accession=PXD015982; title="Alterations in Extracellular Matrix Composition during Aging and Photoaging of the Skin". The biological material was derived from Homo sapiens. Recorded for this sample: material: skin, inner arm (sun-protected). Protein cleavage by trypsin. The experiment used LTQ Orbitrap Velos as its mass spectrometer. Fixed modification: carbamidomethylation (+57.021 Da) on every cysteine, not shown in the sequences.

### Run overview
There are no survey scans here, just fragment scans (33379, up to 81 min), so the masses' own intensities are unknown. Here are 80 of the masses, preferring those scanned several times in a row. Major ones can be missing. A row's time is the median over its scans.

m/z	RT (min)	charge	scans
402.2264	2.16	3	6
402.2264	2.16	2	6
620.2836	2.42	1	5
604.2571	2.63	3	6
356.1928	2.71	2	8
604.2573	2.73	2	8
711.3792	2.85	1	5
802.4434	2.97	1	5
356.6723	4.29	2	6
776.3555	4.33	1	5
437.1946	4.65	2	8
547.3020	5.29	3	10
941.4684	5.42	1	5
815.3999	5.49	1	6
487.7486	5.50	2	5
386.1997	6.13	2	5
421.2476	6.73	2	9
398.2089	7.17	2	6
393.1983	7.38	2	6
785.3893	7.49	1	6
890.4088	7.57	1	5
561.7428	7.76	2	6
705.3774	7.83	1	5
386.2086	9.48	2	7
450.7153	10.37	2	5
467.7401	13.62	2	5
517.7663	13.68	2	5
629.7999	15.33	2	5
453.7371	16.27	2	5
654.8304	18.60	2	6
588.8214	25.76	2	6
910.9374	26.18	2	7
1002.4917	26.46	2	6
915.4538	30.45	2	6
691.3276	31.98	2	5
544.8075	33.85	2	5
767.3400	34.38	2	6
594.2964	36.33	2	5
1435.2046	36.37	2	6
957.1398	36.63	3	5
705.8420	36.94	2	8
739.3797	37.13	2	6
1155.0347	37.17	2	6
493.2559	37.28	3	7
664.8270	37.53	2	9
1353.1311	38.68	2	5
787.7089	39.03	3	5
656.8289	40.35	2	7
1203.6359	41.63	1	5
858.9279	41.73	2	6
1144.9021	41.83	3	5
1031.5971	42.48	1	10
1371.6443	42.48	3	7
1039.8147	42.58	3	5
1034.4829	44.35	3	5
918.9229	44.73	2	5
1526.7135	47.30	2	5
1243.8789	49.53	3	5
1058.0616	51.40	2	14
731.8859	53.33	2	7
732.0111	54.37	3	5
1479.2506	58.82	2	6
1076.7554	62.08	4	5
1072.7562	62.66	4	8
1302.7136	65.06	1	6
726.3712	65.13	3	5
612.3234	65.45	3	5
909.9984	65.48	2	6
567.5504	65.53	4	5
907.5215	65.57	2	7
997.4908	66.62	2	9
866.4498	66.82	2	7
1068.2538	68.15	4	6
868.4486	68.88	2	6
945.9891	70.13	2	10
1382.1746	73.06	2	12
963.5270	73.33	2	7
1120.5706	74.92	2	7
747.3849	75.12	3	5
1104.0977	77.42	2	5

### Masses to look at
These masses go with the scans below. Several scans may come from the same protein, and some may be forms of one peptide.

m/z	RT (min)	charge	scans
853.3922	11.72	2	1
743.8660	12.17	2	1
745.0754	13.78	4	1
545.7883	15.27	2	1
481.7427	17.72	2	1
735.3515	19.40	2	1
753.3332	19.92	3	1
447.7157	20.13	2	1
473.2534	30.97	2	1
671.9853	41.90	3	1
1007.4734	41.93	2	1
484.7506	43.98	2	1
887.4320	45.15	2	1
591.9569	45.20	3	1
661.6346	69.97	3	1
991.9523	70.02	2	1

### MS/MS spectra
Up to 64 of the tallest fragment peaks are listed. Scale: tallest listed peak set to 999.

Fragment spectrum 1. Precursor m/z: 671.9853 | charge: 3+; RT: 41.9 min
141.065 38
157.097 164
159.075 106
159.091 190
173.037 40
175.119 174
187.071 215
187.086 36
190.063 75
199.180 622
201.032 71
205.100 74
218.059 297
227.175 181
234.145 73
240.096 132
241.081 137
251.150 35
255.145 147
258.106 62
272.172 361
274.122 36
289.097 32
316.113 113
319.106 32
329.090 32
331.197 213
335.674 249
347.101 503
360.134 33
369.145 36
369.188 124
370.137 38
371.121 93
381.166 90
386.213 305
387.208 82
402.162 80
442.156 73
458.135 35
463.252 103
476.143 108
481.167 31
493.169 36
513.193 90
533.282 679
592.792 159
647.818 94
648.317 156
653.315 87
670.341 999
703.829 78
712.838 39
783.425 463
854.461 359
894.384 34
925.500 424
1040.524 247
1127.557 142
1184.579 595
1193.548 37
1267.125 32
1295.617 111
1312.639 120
Peptide call: LLCGEEQGSDAALHFNPR
Estimated confidence: secure
Explained peaks: 159.075 is internal GE-CO | 175.119 is y(1) | 187.071 is internal GE | 190.063 is internal CG-CO | 199.180 is a(2) | 218.059 is internal CG | 227.175 is b(2) | 240.096 is internal EQ-H2O | 251.150 is internal LH | 255.145 is y(2)-NH3 | 258.106 is internal EQ | 272.172 is y(2) | 274.122 is internal LC | 316.113 is internal GEE | 329.090 is internal CGE-H2O | 335.674 is y(5)(2+) | 347.101 is internal CGE | 369.188 is y(3)-NH3 | 386.213 is y(3) | 387.208 is b(3) | 402.162 is internal EQGS | 463.252 is y(8)(2+) | 476.143 is internal CGEE | 533.282 is y(4) | 592.792 is y(11)(2+) | 647.818 is y(12)-H2O(2+) | 653.315 is y(5)-NH3 | 670.341 is y(5) | 783.425 is y(6) | 854.461 is y(7) | 894.384 is y(16)(2+) | 925.500 is y(8) | 1040.524 is y(9) | 1127.557 is y(10) | 1184.579 is y(11) | 1295.617 is y(12)-NH3 | 1312.639 is y(12)

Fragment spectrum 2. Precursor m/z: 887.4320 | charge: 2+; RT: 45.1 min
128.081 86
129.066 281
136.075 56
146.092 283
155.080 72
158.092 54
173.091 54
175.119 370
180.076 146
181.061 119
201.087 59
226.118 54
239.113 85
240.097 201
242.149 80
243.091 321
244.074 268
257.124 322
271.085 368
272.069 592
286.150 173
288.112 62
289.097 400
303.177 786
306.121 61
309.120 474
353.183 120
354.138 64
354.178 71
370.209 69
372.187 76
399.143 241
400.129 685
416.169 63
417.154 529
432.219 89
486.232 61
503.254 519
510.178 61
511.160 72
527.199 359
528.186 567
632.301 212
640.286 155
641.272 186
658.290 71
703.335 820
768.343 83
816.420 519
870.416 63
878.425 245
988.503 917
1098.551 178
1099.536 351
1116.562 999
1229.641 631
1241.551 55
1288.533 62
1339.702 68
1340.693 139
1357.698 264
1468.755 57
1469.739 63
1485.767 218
Peptide call: QCQQLQTAIAEAEQR
Estimated confidence: secure
Explained peaks: 155.080 is internal TA-H2O | 158.092 is y(1)-NH3 | 173.091 is internal TA | 175.119 is y(1) | 201.087 is internal AE | 242.149 is internal QL | 257.124 is internal QQ | 271.085 is b(2)-H2O | 272.069 is b(2)-NH3 | 286.150 is y(2)-NH3 | 289.097 is b(2) | 303.177 is y(2) | 370.209 is internal QQL | 399.143 is b(3)-H2O | 400.129 is b(3)-NH3 | 417.154 is b(3) | 432.219 is y(3) | 486.232 is y(4)-NH3 | 503.254 is y(4) | 527.199 is b(4)-H2O | 528.186 is b(4)-NH3 | 632.301 is y(5) | 640.286 is b(5)-H2O | 641.272 is b(5)-NH3 | 658.290 is b(5) | 703.335 is y(6) | 768.343 is b(6)-H2O | 816.420 is y(7) | 878.425 is precursor-H2O(2+) | 988.503 is y(9) | 1098.551 is y(10)-H2O | 1099.536 is y(10)-NH3 | 1116.562 is y(10) | 1229.641 is y(11) | 1339.702 is y(12)-H2O | 1340.693 is y(12)-NH3 | 1357.698 is y(12) | 1485.767 is y(13)

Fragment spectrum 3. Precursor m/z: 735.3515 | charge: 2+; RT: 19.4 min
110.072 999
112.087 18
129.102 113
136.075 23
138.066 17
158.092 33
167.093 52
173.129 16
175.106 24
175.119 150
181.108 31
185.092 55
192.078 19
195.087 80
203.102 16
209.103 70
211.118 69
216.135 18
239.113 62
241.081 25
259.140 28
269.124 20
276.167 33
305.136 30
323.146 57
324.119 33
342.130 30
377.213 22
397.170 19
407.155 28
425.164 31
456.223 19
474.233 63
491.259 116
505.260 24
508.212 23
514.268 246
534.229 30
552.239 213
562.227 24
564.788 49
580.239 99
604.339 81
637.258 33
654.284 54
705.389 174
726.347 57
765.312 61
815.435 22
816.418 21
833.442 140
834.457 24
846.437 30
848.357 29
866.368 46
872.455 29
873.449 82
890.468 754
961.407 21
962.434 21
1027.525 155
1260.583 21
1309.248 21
Peptide call: [-17.0265]-QETTHGQTINTTR
Estimated confidence: secure
Explained peaks: 110.072 is imm H | 112.087 is imm R-NH3 | 158.092 is y(1)-NH3 | 167.093 is internal HG-CO | 175.106 is internal TT-CO | 175.119 is y(1) | 185.092 is internal TT-H2O | 195.087 is internal HG | 203.102 is internal TT | 211.118 is internal TH-CO | 239.113 is internal TH | 241.081 is b(2) | 259.140 is y(2)-NH3 | 276.167 is y(2) | 323.146 is internal HGQ | 324.119 is b(3)-H2O | 342.130 is b(3) | 377.213 is y(3) | 425.164 is b(4)-H2O | 474.233 is y(4)-NH3 | 491.259 is y(4) | 505.260 is y(9)-H2O(2+) | 514.268 is y(9)(2+) | 552.239 is a(5) | 562.227 is b(5)-H2O | 564.788 is y(10)(2+) | 580.239 is b(5) | 604.339 is y(5) | 637.258 is b(6) | 705.389 is y(6) | 726.347 is precursor-H2O(2+) | 765.312 is b(7) | 815.435 is y(7)-H2O | 816.418 is y(7)-NH3 | 833.442 is y(7) | 848.357 is b(8)-H2O | 866.368 is b(8) | 872.455 is y(8)-H2O | 873.449 is y(8)-NH3 | 890.468 is y(8) | 962.434 is b(9)-NH3 | 1027.525 is y(9)

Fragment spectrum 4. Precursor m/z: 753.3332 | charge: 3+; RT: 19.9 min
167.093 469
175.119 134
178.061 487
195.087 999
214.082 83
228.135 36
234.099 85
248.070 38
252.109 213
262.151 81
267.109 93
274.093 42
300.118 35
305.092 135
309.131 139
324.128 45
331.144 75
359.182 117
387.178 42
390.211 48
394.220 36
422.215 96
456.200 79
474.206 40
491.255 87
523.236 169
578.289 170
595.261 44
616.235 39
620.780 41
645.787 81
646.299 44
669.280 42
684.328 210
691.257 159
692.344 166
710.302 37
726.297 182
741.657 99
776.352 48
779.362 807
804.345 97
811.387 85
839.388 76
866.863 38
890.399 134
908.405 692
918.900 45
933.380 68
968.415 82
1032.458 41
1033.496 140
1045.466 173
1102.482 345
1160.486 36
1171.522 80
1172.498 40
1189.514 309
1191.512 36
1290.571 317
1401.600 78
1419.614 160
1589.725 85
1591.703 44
Peptide call: GHGGLSCGLETSGHESNSTQSR
Estimated confidence: secure
Explained peaks: 167.093 is a(2) | 175.119 is y(1) | 195.087 is b(2) | 228.135 is internal GGL | 234.099 is b(3)-H2O | 248.070 is internal SC | 252.109 is b(3) | 262.151 is y(2) | 267.109 is internal HE | 305.092 is internal SCG | 309.131 is b(4) | 324.128 is internal GHE | 331.144 is internal CGL | 390.211 is y(3) | 394.220 is a(5) | 422.215 is b(5) | 491.255 is y(4) | 523.236 is y(9)(2+) | 578.289 is y(5) | 595.261 is y(11)(2+) | 645.787 is y(12)(2+) | 669.280 is b(7) | 692.344 is y(6) | 710.302 is y(13)(2+) | 726.297 is b(8) | 779.362 is y(7) | 811.387 is a(9) | 839.388 is b(9) | 866.863 is y(16)-NH3(2+) | 890.399 is y(8)-H2O | 908.405 is y(8) | 918.900 is y(17)(2+) | 968.415 is b(10) | 1032.458 is y(20)(2+) | 1045.466 is y(9) | 1102.482 is y(10) | 1171.522 is y(11)-H2O | 1172.498 is y(11)-NH3 | 1189.514 is y(11) | 1290.571 is y(12) | 1401.600 is y(13)-H2O | 1419.614 is y(13) | 1589.725 is y(15)

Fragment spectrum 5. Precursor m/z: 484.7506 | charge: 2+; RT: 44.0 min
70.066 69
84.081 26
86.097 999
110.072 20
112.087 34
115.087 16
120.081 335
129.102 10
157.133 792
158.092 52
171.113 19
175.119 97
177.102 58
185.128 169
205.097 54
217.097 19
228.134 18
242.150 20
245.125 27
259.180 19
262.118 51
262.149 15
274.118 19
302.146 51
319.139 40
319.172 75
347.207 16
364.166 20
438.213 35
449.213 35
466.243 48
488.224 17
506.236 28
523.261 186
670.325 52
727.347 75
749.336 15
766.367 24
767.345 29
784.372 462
Peptide call: ALGGFGFGSR
Estimated confidence: secure
Explained peaks: 86.097 is imm L/I | 112.087 is imm R-NH3 | 120.081 is imm F | 157.133 is a(2) | 158.092 is y(1)-NH3 | 171.113 is internal LG | 175.119 is y(1) | 177.102 is internal GF-CO | 185.128 is b(2) | 205.097 is internal GF | 228.134 is internal LGG | 242.150 is b(3) | 245.125 is y(2)-NH3 | 262.118 is internal GGF | 262.149 is y(2) | 302.146 is y(3)-NH3 | 319.139 is internal GGFG | 319.172 is y(3) | 449.213 is y(4)-NH3 | 466.243 is y(4) | 506.236 is y(5)-NH3 | 523.261 is y(5) | 670.325 is y(6) | 727.347 is y(7) | 766.367 is y(8)-H2O | 767.345 is y(8)-NH3 | 784.372 is y(8)

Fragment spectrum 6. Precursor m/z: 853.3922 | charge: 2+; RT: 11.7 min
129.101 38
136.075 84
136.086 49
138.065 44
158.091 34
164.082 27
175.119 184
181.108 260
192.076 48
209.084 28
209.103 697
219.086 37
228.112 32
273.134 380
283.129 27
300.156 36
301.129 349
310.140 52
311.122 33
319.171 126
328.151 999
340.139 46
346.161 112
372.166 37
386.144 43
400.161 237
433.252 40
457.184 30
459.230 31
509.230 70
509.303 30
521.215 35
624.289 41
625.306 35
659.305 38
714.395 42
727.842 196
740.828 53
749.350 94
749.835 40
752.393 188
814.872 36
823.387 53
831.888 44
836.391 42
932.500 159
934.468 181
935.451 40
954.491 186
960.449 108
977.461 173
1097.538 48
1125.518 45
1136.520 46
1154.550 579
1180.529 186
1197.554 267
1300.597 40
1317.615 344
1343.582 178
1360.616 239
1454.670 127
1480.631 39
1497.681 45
Peptide call: HAHYGYGQSTQ[+0.9840]RGSR
Estimated confidence: uncertain
Alternatives: HAHYGYGQ[+0.9840]STQRGSR [uncertain]
The fragments leave the site open.
Explained peaks, taking the likeliest candidate: 136.075 is imm Y | 158.091 is y(1)-NH3 | 175.119 is y(1) | 181.108 is a(2) | 209.103 is b(2) | 273.134 is internal HY-CO | 301.129 is internal HY | 319.171 is y(3) | 328.151 is b(3)-H2O | 346.161 is b(3) | 372.166 is internal AHY | 509.230 is b(4) | 521.215 is internal HYGY | 740.828 is y(13)-NH3(2+) | 749.350 is y(13)(2+) | 960.449 is y(9)-NH3 | 977.461 is y(9) | 1180.529 is y(11)-NH3 | 1197.554 is y(11) | 1343.582 is y(12)-NH3 | 1360.616 is y(12) | 1480.631 is y(13)-NH3 | 1497.681 is y(13)

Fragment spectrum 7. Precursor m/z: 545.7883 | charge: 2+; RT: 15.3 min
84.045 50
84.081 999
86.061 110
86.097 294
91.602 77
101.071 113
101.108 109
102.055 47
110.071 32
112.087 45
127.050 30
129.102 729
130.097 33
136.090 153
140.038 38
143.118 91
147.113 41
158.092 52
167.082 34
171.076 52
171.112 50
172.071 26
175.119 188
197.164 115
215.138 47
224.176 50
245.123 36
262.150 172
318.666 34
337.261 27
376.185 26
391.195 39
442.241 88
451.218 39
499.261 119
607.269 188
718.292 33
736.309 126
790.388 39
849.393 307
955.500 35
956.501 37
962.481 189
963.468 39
Peptide call: KLLESEESR
Estimated confidence: secure
Explained peaks: 84.045 is imm E-H2O | 84.081 is imm K-NH3 | 86.097 is imm L/I | 101.108 is a(1) | 102.055 is imm E | 112.087 is imm R-NH3 | 158.092 is y(1)-NH3 | 175.119 is y(1) | 224.176 is b(2)-H2O | 245.123 is y(2)-NH3 | 262.150 is y(2) | 337.261 is b(3)-H2O | 391.195 is y(3) | 607.269 is y(5) | 718.292 is y(6)-H2O | 736.309 is y(6) | 849.393 is y(7) | 962.481 is y(8)

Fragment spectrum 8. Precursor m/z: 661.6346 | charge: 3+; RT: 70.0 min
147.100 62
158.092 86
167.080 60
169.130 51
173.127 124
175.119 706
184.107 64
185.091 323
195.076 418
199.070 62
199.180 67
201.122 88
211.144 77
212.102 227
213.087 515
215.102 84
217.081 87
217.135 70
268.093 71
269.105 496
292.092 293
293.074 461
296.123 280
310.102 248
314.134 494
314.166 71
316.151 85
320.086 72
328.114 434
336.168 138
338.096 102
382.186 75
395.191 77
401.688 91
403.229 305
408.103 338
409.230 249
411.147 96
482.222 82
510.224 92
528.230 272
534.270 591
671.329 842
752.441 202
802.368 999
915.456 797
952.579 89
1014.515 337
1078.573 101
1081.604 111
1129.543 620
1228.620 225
Peptide call: NPDDPDTVDVIMHMLDR
Estimated confidence: secure
Explained peaks: 158.092 is y(1)-NH3 | 173.127 is internal TV-CO | 175.119 is y(1) | 184.107 is a(2) | 185.091 is internal PD-CO | 195.076 is b(2)-NH3 | 199.070 is internal DT-H2O | 201.122 is internal TV | 212.102 is b(2) | 213.087 is internal PD | 215.102 is internal VD | 217.081 is internal DT | 269.105 is internal MH | 296.123 is internal PDT-H2O | 310.102 is b(3)-NH3 | 314.134 is internal PDT | 316.151 is internal DTV | 328.114 is internal PDD | 336.168 is y(5)(2+) | 401.688 is y(6)(2+) | 403.229 is y(3) | 528.230 is internal PDTVD | 534.270 is y(4) | 671.329 is y(5) | 802.368 is y(6) | 915.456 is y(7) | 1014.515 is y(8) | 1129.543 is y(9) | 1228.620 is y(10)

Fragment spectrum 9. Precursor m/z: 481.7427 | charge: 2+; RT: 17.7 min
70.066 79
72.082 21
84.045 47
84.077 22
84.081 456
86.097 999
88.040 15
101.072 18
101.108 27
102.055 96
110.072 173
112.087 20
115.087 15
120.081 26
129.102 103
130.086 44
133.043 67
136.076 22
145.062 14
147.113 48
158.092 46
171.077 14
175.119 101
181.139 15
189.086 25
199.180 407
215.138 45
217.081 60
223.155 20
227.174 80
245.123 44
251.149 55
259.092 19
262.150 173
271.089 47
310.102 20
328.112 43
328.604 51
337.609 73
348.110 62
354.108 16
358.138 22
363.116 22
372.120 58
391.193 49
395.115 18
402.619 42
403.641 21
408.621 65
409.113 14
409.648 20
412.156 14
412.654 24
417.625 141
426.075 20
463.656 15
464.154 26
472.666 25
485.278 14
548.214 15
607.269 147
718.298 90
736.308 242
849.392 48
Compared with scan 7, this peptide measures about 128.09 Da lighter. Recurring here: that scan's y(1), y(2), y(3), y(5), y(6) and y(7).
Peptide call: LLESEESR
Estimated confidence: secure
Explained peaks: 84.045 is imm E-H2O | 86.097 is imm L/I | 102.055 is imm E | 112.087 is imm R-NH3 | 158.092 is y(1)-NH3 | 175.119 is y(1) | 189.086 is internal ES-CO | 199.180 is a(2) | 217.081 is internal ES | 227.174 is b(2) | 245.123 is y(2)-NH3 | 259.092 is internal EE | 262.150 is y(2) | 391.193 is y(3) | 607.269 is y(5) | 718.298 is y(6)-H2O | 736.308 is y(6) | 849.392 is y(7)

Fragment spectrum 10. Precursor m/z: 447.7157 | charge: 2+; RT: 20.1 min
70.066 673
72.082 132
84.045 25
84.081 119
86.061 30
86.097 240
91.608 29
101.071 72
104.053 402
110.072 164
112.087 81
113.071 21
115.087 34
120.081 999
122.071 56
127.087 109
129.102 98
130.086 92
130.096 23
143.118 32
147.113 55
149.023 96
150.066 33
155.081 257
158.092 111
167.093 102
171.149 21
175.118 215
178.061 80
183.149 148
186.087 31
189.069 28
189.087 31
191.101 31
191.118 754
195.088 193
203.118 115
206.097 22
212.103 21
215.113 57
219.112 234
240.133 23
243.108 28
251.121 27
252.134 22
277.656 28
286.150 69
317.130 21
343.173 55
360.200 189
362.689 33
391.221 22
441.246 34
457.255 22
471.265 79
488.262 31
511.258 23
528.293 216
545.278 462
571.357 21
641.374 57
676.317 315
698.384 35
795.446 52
Peptide call: AFMGQGAGR
Estimated confidence: secure
Explained peaks: 84.045 is imm Q-NH3 | 101.071 is imm Q | 104.053 is imm M | 112.087 is imm R-NH3 | 120.081 is imm F | 158.092 is y(1)-NH3 | 175.118 is y(1) | 186.087 is internal GQ | 189.069 is internal MG | 191.118 is a(2) | 215.113 is y(2)-NH3 | 219.112 is b(2) | 243.108 is internal GQG | 286.150 is y(3)-NH3 | 317.130 is internal MGQ | 343.173 is y(4)-NH3 | 360.200 is y(4) | 488.262 is y(5) | 545.278 is y(6) | 676.317 is y(7)

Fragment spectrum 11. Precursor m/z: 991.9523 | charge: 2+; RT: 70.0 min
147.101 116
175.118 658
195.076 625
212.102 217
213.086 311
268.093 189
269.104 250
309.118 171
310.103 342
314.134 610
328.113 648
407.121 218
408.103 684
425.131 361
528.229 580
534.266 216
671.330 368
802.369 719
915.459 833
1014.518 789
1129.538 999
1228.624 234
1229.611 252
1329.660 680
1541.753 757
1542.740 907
Same neutral mass as scan 8, at another charge and at about the same time. Recurring here: scan 8's y(1), y(4), y(5), y(6), y(7), y(8), y(9) and y(10).
Peptide call: NPDDPDTVDVIMHMLDR
Estimated confidence: secure
Explained peaks: 175.118 is y(1) | 195.076 is b(2)-NH3 | 212.102 is b(2) | 213.086 is internal PD | 269.104 is internal MH | 309.118 is b(3)-H2O | 310.103 is b(3)-NH3 | 314.134 is internal PDT | 328.113 is internal PDD | 425.131 is b(4)-NH3 | 528.229 is internal PDTVD | 534.266 is y(4) | 671.330 is y(5) | 802.369 is y(6) | 915.459 is y(7) | 1014.518 is y(8) | 1129.538 is y(9) | 1228.624 is y(10) | 1329.660 is y(11) | 1541.753 is y(13)

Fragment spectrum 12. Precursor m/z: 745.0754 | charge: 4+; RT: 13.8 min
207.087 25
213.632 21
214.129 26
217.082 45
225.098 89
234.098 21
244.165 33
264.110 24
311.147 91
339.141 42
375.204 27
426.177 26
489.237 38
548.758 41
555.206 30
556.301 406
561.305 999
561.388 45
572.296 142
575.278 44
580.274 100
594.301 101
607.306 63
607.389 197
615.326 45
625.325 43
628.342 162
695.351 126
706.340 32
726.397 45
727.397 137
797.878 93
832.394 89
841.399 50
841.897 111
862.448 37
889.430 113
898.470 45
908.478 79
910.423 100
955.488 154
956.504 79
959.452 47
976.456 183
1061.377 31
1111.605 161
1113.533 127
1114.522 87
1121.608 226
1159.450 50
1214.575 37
Peptide call: GSGHSESSDSEVHSGVSHTHSGHTYGQAR
Estimated confidence: secure
Explained peaks: 311.147 is a(4) | 339.141 is b(4) | 426.177 is b(5) | 548.758 is y(10)-NH3(2+) | 555.206 is b(6) | 594.301 is y(5) | 695.351 is y(6) | 797.878 is y(15)(2+) | 832.394 is y(7) | 841.399 is y(16)(2+) | 889.430 is y(8) | 959.452 is y(18)(2+) | 976.456 is y(9) | 1113.533 is y(10) | 1159.450 is b(12) | 1214.575 is y(11)

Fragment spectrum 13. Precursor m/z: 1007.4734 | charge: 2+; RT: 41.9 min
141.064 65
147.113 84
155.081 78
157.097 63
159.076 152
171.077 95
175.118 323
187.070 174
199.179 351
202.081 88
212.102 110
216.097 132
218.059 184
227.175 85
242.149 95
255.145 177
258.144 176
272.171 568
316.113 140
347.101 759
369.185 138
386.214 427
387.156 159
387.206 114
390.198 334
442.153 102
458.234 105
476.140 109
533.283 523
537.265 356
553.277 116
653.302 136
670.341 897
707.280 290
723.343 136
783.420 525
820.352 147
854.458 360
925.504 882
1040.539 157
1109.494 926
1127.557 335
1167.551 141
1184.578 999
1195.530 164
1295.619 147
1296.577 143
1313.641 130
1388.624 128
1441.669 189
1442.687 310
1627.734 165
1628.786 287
Same neutral mass as scan 1, at another charge and at about the same time. Recurring here: scan 1's y(4), y(5), y(6), y(7), y(8), y(9), y(10) and y(11).
Peptide call: LLCGEEQGSDAALHFNPR
Estimated confidence: secure
Explained peaks: 159.076 is internal GE-CO | 175.118 is y(1) | 187.070 is internal GE | 199.179 is a(2) | 212.102 is internal NP | 218.059 is internal CG | 227.175 is b(2) | 255.145 is y(2)-NH3 | 272.171 is y(2) | 316.113 is internal GEE | 347.101 is internal CGE | 369.185 is y(3)-NH3 | 386.214 is y(3) | 387.206 is b(3) | 476.140 is internal CGEE | 533.283 is y(4) | 653.302 is y(5)-NH3 | 670.341 is y(5) | 783.420 is y(6) | 854.458 is y(7) | 925.504 is y(8) | 1040.539 is y(9) | 1127.557 is y(10) | 1167.551 is y(11)-NH3 | 1184.578 is y(11) | 1295.619 is y(12)-NH3 | 1441.669 is y(13) | 1627.734 is y(15)

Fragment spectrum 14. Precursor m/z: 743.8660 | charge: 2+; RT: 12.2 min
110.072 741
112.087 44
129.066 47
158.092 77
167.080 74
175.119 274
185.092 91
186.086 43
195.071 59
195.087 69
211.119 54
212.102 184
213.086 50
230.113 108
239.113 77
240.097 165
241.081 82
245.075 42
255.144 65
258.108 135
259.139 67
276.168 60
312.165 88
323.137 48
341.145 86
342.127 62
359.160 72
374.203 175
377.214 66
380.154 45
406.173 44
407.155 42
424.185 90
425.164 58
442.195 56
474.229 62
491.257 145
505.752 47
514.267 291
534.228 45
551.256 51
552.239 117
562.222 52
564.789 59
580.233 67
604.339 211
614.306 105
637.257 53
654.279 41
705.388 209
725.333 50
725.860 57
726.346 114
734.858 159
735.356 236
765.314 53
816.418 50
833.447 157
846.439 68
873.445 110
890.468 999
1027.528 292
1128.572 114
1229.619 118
Against scan 3, this peptide measures about 17.03 Da heavier. Shared peaks include that scan's y(4), y(5), y(6), y(7), y(8), y(9), y(9)(2+) and y(10)(2+). Shifted by that mass: scan 3's b(2) to 258.108, b(3) to 359.160, b(6) to 654.279.
Peptide call: QETTHGQTINTTR
Estimated confidence: secure
Explained peaks: 110.072 is imm H | 112.087 is imm R-NH3 | 158.092 is y(1)-NH3 | 175.119 is y(1) | 186.086 is internal GQ | 195.087 is internal HG | 211.119 is internal TH-CO | 230.113 is a(2) | 239.113 is internal TH | 240.097 is b(2)-H2O | 241.081 is b(2)-NH3 | 258.108 is b(2) | 259.139 is y(2)-NH3 | 276.168 is y(2) | 341.145 is b(3)-H2O | 342.127 is b(3)-NH3 | 359.160 is b(3) | 377.214 is y(3) | 442.195 is b(8)(2+) | 474.229 is y(4)-NH3 | 491.257 is y(4) | 505.752 is y(9)-NH3(2+) | 514.267 is y(9)(2+) | 564.789 is y(10)(2+) | 580.233 is b(5)-NH3 | 604.339 is y(5) | 637.257 is b(6)-NH3 | 654.279 is b(6) | 705.388 is y(6) | 734.858 is precursor-H2O(2+) | 735.356 is precursor-NH3(2+) | 765.314 is b(7)-NH3 | 816.418 is y(7)-NH3 | 833.447 is y(7) | 873.445 is y(8)-NH3 | 890.468 is y(8) | 1027.528 is y(9) | 1128.572 is y(10) | 1229.619 is y(11)

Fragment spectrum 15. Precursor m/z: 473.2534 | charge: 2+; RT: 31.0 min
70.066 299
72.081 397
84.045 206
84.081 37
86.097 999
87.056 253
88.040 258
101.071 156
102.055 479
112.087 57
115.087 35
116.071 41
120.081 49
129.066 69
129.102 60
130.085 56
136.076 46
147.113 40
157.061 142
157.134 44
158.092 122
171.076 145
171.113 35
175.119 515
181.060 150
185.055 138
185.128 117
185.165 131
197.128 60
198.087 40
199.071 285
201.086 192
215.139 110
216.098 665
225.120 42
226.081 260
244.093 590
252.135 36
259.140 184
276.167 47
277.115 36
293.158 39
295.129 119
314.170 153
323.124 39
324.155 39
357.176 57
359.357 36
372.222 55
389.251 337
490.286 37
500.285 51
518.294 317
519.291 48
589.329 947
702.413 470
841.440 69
Peptide call: NEIAELTR
Estimated confidence: secure
Explained peaks: 84.045 is imm E-H2O | 86.097 is imm L/I | 87.056 is a(1) | 102.055 is imm E | 112.087 is imm R-NH3 | 157.134 is internal IA-CO | 158.092 is y(1)-NH3 | 175.119 is y(1) | 185.128 is internal IA | 197.128 is internal LT-H2O | 201.086 is internal AE | 215.139 is internal LT | 216.098 is a(2) | 226.081 is b(2)-H2O | 244.093 is b(2) | 259.140 is y(2)-NH3 | 276.167 is y(2) | 314.170 is internal EIA | 357.176 is b(3) | 372.222 is y(3)-NH3 | 389.251 is y(3) | 500.285 is y(4)-H2O | 518.294 is y(4) | 589.329 is y(5) | 702.413 is y(6)

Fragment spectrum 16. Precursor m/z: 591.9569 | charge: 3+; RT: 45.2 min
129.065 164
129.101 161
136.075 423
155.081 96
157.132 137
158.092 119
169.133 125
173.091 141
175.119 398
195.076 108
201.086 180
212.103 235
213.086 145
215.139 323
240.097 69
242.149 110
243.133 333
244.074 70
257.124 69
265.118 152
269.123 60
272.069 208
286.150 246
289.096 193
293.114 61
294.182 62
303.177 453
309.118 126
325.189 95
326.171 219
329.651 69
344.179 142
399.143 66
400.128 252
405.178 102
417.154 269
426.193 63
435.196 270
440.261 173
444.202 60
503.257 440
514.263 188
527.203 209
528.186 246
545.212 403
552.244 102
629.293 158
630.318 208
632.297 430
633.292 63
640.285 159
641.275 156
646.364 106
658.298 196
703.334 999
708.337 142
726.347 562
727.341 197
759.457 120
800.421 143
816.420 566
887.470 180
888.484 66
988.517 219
The same neutral mass as scan 2, at another charge and at about the same time. Shared peaks include that scan's b(3), b(5), y(1), y(2), y(4), y(5), y(6) and y(7).
Peptide call: QCQQLQTAIAEAEQR
Estimated confidence: secure
Explained peaks: 155.081 is internal TA-H2O | 158.092 is y(1)-NH3 | 173.091 is internal TA | 175.119 is y(1) | 201.086 is internal AE | 242.149 is internal QL | 257.124 is internal QQ | 272.069 is b(2)-NH3 | 286.150 is y(2)-NH3 | 289.096 is b(2) | 303.177 is y(2) | 399.143 is b(3)-H2O | 400.128 is b(3)-NH3 | 417.154 is b(3) | 503.257 is y(4) | 527.203 is b(4)-H2O | 528.186 is b(4)-NH3 | 545.212 is b(4) | 632.297 is y(5) | 640.285 is b(5)-H2O | 641.275 is b(5)-NH3 | 658.298 is b(5) | 703.334 is y(6) | 816.420 is y(7)

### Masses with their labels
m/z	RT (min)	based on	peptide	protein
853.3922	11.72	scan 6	HAHYGYGQSTQ[+0.9840]RGSR (site uncertain)	FLG2
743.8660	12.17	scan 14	QETTHGQTINTTR	FLG2
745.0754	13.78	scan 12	GSGHSESSDSEVHSGVSHTHSGHTYGQAR	FLG2
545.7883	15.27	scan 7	KLLESEESR	KRT79 (or a close relative)
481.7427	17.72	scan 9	LLESEESR	KRT79 (or a close relative)
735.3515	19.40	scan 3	[-17.0265]-QETTHGQTINTTR	FLG2
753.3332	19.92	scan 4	GHGGLSCGLETSGHESNSTQSR	FLG2
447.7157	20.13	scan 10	AFMGQGAGR	KRT79 (or a close relative)
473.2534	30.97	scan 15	NEIAELTR	KRT79 (or a close relative)
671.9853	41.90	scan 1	LLCGEEQGSDAALHFNPR	LGALS7
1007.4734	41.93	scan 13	LLCGEEQGSDAALHFNPR	LGALS7
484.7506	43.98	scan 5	ALGGFGFGSR	KRT79 (or a close relative)
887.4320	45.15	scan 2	QCQQLQTAIAEAEQR	KRT79 (or a close relative)
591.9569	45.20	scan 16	QCQQLQTAIAEAEQR	KRT79 (or a close relative)
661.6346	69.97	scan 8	NPDDPDTVDVIMHMLDR	FLG2
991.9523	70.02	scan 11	NPDDPDTVDVIMHMLDR	FLG2

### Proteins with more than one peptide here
- Scans 2, 5, 7, 9, 10, 15 and 16: 6 peptides of Keratin, type II cytoskeletal 79 (KRT79, Q5XKE5). These scans cover residues 84-102, 360-367, 382-396 and 448-456 of its 535 residues.
- Scans 3, 4, 6, 8, 11, 12 and 14: 5 peptides of Filaggrin-2 (FLG2, Q5D862). These scans cover residues 47-63, 236-257, 1236-1248, 2102-2130 and 2232-2246 of its 2391 residues.